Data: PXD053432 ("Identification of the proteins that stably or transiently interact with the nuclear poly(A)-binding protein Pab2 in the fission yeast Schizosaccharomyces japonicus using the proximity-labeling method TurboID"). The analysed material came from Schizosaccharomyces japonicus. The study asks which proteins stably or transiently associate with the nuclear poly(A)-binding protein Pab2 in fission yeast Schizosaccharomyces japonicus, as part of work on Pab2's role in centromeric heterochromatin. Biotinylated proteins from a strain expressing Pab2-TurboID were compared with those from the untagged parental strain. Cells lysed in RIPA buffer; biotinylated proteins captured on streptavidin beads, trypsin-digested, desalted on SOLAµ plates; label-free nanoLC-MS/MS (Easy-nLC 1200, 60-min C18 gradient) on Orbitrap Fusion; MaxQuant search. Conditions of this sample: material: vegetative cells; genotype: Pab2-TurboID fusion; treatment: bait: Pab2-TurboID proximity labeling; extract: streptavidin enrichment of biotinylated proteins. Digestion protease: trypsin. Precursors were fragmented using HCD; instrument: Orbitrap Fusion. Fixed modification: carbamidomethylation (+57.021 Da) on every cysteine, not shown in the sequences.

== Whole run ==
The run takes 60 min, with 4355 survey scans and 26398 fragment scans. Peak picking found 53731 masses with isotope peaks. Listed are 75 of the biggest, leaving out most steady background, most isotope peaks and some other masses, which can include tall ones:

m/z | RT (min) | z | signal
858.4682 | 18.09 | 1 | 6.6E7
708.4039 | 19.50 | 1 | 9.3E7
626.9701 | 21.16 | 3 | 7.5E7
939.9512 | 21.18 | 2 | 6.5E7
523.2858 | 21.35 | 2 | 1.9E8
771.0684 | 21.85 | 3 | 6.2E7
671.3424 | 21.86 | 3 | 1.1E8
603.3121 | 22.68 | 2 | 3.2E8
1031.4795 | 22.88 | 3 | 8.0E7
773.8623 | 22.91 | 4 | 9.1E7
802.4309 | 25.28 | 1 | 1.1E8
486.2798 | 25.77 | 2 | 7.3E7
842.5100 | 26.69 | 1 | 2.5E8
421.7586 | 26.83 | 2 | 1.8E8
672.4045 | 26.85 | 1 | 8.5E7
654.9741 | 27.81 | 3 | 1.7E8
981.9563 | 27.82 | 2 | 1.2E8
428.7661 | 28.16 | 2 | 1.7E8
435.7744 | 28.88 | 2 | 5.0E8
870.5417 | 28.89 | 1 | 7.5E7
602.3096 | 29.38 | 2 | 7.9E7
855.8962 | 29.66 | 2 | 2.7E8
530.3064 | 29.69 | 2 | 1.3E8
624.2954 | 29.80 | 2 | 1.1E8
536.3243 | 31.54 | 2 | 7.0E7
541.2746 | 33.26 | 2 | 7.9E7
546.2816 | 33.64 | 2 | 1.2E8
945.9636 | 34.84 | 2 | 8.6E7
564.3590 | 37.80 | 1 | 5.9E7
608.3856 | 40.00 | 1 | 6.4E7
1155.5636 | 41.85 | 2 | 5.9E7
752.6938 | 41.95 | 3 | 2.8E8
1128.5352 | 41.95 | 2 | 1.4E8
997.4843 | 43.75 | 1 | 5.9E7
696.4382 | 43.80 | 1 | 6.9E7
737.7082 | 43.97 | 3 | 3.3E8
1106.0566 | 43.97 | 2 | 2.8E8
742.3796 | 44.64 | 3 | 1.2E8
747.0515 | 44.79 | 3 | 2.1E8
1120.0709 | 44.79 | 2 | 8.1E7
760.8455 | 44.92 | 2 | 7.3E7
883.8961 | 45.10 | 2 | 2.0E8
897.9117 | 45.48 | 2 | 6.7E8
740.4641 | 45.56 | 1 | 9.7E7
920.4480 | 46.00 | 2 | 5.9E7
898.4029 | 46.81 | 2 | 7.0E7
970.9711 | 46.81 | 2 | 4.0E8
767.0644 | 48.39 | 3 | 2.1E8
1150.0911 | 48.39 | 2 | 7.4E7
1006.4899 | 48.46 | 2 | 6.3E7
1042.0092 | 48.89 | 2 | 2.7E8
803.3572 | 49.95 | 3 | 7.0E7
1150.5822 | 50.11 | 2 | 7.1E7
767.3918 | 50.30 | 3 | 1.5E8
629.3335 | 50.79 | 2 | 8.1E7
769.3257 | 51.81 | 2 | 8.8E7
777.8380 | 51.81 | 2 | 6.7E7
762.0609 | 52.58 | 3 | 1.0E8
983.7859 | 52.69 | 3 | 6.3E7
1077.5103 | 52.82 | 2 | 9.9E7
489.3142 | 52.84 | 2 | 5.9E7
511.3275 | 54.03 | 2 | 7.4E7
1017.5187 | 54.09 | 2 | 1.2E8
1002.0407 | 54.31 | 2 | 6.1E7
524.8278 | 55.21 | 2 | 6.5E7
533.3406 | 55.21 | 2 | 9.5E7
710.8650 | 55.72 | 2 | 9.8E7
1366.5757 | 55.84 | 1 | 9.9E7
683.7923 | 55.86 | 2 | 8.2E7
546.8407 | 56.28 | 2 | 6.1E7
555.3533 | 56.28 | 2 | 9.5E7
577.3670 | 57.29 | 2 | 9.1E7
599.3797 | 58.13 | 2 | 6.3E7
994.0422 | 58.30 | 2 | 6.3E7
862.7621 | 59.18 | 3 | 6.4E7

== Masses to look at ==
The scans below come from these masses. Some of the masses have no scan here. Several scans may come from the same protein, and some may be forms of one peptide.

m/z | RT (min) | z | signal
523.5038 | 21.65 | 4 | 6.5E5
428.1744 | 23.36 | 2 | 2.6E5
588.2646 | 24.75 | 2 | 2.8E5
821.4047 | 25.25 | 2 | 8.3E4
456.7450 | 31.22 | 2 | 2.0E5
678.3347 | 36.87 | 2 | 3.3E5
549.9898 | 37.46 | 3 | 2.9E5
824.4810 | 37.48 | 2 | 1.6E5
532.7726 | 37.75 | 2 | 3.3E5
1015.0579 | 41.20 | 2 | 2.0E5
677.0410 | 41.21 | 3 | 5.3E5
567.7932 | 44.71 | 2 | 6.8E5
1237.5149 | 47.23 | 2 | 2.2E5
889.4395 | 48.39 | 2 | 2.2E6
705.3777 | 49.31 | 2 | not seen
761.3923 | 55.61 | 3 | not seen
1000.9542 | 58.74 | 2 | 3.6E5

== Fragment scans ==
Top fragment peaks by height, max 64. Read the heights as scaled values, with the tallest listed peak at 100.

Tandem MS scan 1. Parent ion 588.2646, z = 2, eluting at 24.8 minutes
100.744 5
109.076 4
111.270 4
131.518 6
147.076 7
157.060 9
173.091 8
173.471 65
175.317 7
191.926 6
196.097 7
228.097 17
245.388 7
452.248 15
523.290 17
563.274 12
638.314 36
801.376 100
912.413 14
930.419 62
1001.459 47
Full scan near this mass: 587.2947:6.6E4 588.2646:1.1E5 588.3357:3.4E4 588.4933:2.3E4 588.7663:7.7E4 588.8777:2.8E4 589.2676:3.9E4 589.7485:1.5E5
Ion assignments:
147.08 → a2
157.06 → b2-H2O
228.10 → b3-H2O
452.25 → y4
523.29 → y5
638.31 → y6
801.38 → y7
912.41 → y8-H2O
930.42 → y8
1001.46 → y9
Peptide call: SSAEYDASFAK (almost certain)
Source protein: AAA+ ATPase domain-containing protein (knk1, B6K760)

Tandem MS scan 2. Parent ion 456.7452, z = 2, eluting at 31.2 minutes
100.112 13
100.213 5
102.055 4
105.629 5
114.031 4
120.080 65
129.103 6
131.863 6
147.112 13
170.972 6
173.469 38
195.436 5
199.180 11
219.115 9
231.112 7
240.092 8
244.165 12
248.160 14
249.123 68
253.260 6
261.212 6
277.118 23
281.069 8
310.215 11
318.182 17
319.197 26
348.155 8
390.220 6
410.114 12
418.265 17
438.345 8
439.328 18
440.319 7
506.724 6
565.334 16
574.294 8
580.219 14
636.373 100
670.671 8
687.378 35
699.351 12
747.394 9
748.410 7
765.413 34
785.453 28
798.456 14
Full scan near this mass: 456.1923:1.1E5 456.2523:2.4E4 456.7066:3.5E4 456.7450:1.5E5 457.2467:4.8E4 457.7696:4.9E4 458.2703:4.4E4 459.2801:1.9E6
Ion assignments:
102.06 → imm E
120.08 → imm F
129.10 → y1-H2O
147.11 → y1
219.12 → internal AF
248.16 → y2
249.12 → a2
277.12 → b2
318.18 → internal AFV
319.20 → y3
348.16 → b3
418.27 → y4
565.33 → y5
636.37 → y6
765.41 → y7
Peptide call: FEAFVATK (almost certain)
Source protein: Lysine--tRNA ligase (krs1, B6JVS2)

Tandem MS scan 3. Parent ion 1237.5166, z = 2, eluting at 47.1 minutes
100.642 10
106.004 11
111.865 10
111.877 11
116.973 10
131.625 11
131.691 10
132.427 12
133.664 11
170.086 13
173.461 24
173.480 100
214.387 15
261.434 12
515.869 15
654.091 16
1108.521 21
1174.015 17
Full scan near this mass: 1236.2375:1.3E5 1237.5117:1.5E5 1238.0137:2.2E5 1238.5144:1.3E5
Ion assignments: no assignments
Peptide call: not identified

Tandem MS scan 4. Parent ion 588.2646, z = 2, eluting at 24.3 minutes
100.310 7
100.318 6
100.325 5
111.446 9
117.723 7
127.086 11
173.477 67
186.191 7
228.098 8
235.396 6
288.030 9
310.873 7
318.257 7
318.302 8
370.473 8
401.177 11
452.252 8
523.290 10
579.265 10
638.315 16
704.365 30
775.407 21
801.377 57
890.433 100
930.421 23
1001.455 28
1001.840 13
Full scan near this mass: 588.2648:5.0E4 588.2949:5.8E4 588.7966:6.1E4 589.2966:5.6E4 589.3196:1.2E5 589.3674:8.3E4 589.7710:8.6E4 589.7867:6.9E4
Same precursor as scan 1. Shared peaks include that scan's y4, y5, y6, y7, y8 and y9.
Ion assignments:
228.10 → b3-H2O
452.25 → y4
523.29 → y5
579.27 → precursor-H2O^2+
638.32 → y6
801.38 → y7
930.42 → y8
1001.46 → y9
Peptide call: SSAEYDASFAK (almost certain)
Source protein: AAA+ ATPase domain-containing protein (knk1, B6K760)

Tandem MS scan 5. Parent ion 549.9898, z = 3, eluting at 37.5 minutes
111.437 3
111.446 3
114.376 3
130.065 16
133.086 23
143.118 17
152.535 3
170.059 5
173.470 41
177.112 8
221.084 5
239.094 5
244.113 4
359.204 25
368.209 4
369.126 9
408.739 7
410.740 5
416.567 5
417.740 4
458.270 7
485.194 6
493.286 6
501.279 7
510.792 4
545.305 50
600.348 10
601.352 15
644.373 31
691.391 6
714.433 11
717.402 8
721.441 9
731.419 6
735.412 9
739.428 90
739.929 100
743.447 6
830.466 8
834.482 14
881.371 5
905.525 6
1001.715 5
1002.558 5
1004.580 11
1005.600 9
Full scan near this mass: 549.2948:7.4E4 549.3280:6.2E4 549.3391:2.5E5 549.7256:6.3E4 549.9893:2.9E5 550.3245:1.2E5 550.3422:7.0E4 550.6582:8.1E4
Ion assignments:
143.12 → a2
359.20 → y3
458.27 → y4
493.29 → b5-H2O
545.31 → y5
644.37 → y6
721.44 → b7
739.43 → y14^2+
739.93 → y14^2+ iso1
743.45 → y7
830.47 → y8
905.53 → b9
1004.58 → b10
Peptide call: GLPSRPLPSVVSVPSR (almost certain)
Source protein: AAA+ ATPase domain-containing protein (knk1, B6K760)

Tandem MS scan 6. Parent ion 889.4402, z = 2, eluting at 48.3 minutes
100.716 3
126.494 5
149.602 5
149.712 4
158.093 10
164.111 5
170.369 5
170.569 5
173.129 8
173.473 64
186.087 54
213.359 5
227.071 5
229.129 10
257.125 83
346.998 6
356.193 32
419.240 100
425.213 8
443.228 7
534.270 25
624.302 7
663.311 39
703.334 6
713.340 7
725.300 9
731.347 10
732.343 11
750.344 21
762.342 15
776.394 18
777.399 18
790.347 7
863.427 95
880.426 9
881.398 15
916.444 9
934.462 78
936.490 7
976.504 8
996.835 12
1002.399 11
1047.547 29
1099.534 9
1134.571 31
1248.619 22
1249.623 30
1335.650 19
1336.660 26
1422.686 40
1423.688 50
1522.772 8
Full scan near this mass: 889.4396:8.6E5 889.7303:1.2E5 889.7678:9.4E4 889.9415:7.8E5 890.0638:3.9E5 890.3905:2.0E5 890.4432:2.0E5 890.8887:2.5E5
Ion assignments:
158.09 → a2
186.09 → b2
229.13 → a3
257.13 → b3
356.19 → b4
419.24 → y3
425.21 → b5-H2O
443.23 → b5
534.27 → y4
663.31 → y5
703.33 → y13-NH3^2+
776.39 → y6
863.43 → y7
880.43 → precursor-H2O^2+
916.44 → y8-H2O
934.46 → y8
1047.55 → y9
1134.57 → y10
1248.62 → y11
1249.62 → y11 iso1
1335.65 → y12
1336.66 → y12 iso1
1422.69 → y13
1423.69 → y13 iso1
Peptide call: NAAVSSNSLASIEDPFR (almost certain)
Source protein: AAA+ ATPase domain-containing protein (knk1, B6K760)

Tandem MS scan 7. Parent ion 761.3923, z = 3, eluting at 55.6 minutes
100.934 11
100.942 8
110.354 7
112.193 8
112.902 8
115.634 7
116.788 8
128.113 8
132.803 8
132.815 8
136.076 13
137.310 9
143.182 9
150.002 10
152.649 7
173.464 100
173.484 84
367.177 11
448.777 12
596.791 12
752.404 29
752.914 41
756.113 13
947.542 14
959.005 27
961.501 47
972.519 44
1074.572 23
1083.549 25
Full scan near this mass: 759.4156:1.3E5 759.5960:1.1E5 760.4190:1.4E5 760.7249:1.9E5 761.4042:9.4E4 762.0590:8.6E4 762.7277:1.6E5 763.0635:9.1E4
Ion assignments: no assignments
Peptide call: unidentified

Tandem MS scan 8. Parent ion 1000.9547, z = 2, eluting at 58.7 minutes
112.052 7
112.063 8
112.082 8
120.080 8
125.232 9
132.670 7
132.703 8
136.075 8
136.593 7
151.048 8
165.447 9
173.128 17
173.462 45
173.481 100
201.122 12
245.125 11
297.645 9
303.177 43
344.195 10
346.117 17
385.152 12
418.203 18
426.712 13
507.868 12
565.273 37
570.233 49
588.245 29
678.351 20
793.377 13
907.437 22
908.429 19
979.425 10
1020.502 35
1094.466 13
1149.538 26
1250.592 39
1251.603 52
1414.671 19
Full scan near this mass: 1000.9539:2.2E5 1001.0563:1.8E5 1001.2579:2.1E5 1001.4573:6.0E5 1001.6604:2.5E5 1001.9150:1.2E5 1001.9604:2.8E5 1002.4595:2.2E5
Ion assignments:
120.08 → imm F
136.08 → imm Y
303.18 → y2
346.12 → internal CNA
385.15 → b3-H2O
418.20 → y3
565.27 → y4
570.23 → b5-H2O
588.25 → b5
678.35 → y5
793.38 → y6
907.44 → y7
1020.50 → y8
1094.47 → b9
1149.54 → y9
1250.59 → y10
1251.60 → y10 iso1
Peptide call: ELCNAYTELNDIFDQR (almost certain)
Source protein: Lysine--tRNA ligase (krs1, B6JVS2)

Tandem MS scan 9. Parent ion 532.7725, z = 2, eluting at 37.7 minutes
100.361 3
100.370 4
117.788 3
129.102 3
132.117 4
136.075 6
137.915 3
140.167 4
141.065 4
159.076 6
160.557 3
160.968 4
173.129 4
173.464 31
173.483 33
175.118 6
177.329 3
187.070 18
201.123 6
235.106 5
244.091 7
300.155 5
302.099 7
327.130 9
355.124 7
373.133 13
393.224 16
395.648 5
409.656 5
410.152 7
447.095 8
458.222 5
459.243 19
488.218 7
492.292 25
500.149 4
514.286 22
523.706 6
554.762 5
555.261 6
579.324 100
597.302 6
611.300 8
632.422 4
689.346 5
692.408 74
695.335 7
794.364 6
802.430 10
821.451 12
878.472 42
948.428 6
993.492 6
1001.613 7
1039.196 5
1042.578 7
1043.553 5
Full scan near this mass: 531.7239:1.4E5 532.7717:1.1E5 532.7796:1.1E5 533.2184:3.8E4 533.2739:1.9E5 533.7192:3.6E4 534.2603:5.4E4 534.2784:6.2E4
Ion assignments:
159.08 → a2
173.13 → internal LS-CO
175.12 → y1
187.07 → b2
201.12 → internal LS
244.09 → b3
300.16 → internal GEL
302.10 → internal DGE
355.12 → b4-H2O
373.13 → b4
393.22 → y3
492.29 → y4
579.32 → y5
692.41 → y6
821.45 → y7
878.47 → y8
993.49 → y9
Peptide call: ADGELSVFAR (almost certain)
Source protein: Lysine--tRNA ligase (krs1, B6JVS2)

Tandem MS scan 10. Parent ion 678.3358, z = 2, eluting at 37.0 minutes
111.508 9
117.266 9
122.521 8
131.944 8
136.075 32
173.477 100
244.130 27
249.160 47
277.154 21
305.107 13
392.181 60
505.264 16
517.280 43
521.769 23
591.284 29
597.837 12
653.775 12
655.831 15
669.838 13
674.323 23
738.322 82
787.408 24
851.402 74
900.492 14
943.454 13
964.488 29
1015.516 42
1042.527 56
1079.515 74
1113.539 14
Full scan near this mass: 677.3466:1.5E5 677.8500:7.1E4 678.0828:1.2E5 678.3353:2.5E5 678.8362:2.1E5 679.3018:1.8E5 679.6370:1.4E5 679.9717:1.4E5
Ion assignments:
136.08 → imm Y
249.16 → a2
277.15 → b2
392.18 → b3
505.26 → b4
591.28 → y5
674.32 → y6-CH4SO
738.32 → y6
787.41 → y7-CH4SO
851.40 → y7
900.49 → y8-CH4SO
964.49 → y8
1015.52 → y9-CH4SO
1079.52 → y9
Peptide call: YLDLIM(+15.99)NNSTR (almost certain)
Source protein: Lysine--tRNA ligase (krs1, B6JVS2)

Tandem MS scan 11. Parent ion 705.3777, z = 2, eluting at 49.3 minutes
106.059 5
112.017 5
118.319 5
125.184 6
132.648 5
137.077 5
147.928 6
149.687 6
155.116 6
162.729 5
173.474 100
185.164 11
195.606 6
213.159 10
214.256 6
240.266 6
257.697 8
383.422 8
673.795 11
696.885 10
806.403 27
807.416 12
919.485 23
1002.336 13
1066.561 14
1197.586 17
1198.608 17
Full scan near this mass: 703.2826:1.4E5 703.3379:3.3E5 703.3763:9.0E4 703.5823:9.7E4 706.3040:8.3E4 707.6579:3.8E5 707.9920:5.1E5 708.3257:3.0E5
Ion assignments:
185.16 → a2
213.16 → b2
806.40 → y7
919.49 → y8
1066.56 → y9
1197.59 → y10
Peptide call: LVMFLTDSNTIR (highly likely)
Source protein: Lysine--tRNA ligase (krs1, B6JVS2)

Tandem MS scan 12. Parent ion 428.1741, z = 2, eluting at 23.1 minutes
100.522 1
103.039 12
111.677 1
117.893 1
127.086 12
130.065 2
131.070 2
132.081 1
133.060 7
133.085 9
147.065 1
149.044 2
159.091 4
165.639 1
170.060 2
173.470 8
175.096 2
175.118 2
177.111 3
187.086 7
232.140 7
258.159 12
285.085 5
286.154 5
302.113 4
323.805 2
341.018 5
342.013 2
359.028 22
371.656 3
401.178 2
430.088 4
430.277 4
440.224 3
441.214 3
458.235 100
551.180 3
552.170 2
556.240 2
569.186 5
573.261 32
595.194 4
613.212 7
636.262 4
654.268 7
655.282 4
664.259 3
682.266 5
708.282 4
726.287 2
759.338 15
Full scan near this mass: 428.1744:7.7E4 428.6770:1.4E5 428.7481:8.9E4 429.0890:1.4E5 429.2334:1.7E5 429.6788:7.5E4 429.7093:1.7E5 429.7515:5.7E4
Ion assignments: no assignments
Peptide call: none found

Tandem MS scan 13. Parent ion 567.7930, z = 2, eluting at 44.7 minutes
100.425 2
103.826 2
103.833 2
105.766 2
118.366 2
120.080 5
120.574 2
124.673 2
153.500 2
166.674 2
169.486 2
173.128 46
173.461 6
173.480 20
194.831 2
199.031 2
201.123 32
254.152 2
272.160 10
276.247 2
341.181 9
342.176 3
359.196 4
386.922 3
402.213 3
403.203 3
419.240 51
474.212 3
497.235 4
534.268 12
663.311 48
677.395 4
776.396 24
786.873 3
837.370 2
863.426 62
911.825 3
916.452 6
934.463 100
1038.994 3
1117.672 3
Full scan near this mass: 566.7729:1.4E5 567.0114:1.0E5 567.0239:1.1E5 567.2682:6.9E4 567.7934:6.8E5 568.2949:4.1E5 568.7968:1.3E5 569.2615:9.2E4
Against scan 6, this peptide measures about 643.29 Da lighter. Recurring here: that scan's y3, y4, y5, y6, y7 and y8.
Ion assignments:
120.08 → imm F
173.13 → a2
201.12 → b2
254.15 → b3-H2O
272.16 → b3
341.18 → b4-H2O
359.20 → b4
402.21 → y3-NH3
419.24 → y3
534.27 → y4
663.31 → y5
776.40 → y6
863.43 → y7
916.45 → y8-H2O
934.46 → y8
Peptide call: SLASIEDPFR (almost certain)
Source protein: AAA+ ATPase domain-containing protein (knk1, B6K760)

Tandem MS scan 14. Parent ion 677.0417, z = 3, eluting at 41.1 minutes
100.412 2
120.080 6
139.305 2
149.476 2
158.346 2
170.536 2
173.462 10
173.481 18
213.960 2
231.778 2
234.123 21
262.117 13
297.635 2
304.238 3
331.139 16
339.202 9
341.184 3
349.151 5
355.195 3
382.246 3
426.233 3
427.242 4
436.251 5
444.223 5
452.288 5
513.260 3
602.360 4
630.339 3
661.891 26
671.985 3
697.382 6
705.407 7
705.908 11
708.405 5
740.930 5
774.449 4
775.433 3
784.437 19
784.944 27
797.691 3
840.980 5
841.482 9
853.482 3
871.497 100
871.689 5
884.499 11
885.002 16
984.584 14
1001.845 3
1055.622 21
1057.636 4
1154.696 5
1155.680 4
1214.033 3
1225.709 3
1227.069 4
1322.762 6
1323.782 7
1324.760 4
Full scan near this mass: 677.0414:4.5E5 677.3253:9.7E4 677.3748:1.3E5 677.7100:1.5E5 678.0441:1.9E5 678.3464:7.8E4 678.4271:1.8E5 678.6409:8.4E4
Ion assignments:
120.08 → imm F
234.12 → a2
262.12 → b2
331.14 → b3-H2O
339.20 → internal PAVA
349.15 → b3
355.20 → internal SPAV
427.24 → y8-H2O^2+
436.25 → y8^2+
444.22 → b4-H2O
452.29 → internal PAVAI
602.36 → y5
661.89 → y13^2+
705.41 → y14^2+
740.93 → y15^2+
774.45 → y7
775.43 → y16-H2O^2+
784.44 → y16^2+
784.94 → y16^2+ iso1
840.98 → y17^2+
841.48 → y17^2+ iso1
853.48 → y8-H2O
871.50 → y8
884.50 → y18^2+
885.00 → y18^2+ iso1
984.58 → y9
1055.62 → y10
1154.70 → y11
1225.71 → y12
1322.76 → y13
Peptide call: NFSISASPAVAIPTATKPTR (almost certain)
Source protein: AAA+ ATPase domain-containing protein (knk1, B6K760)

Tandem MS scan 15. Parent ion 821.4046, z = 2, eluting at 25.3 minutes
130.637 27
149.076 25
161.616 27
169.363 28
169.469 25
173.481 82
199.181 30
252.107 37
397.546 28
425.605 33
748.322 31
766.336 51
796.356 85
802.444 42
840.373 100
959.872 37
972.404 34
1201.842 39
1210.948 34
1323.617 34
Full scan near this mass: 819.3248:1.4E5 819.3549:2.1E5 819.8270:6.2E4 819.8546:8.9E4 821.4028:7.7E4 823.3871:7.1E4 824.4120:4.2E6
Ion assignments: no assignments
Peptide call: unknown

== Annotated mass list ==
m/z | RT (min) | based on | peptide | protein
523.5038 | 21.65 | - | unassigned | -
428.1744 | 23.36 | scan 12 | unassigned | -
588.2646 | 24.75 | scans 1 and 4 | SSAEYDASFAK | knk1
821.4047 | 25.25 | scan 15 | unassigned | -
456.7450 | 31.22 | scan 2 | FEAFVATK | krs1
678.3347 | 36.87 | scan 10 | YLDLIM(+15.99)NNSTR | krs1
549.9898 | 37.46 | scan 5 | GLPSRPLPSVVSVPSR | knk1
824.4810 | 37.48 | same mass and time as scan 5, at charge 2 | GLPSRPLPSVVSVPSR | knk1
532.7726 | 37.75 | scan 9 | ADGELSVFAR | krs1
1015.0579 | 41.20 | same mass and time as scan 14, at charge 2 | NFSISASPAVAIPTATKPTR | knk1
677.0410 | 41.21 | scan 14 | NFSISASPAVAIPTATKPTR | knk1
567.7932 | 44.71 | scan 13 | SLASIEDPFR | knk1
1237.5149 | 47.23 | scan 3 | unassigned | -
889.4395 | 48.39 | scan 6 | NAAVSSNSLASIEDPFR | knk1
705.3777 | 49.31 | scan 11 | LVMFLTDSNTIR | krs1
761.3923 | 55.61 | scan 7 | unassigned | -
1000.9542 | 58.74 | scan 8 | ELCNAYTELNDIFDQR | krs1

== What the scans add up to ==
- Scans 1, 4, 5, 6, 13 and 14: 5 peptides of AAA+ ATPase domain-containing protein (knk1, B6K760). These scans cover residues 232-279 and 285-300 of its 700 residues.
- Scans 2, 8, 9, 10 and 11: 5 peptides of Lysine--tRNA ligase (krs1, B6JVS2). These scans cover residues 195-204, 234-244, 489-512 and 557-568 of its 590 residues.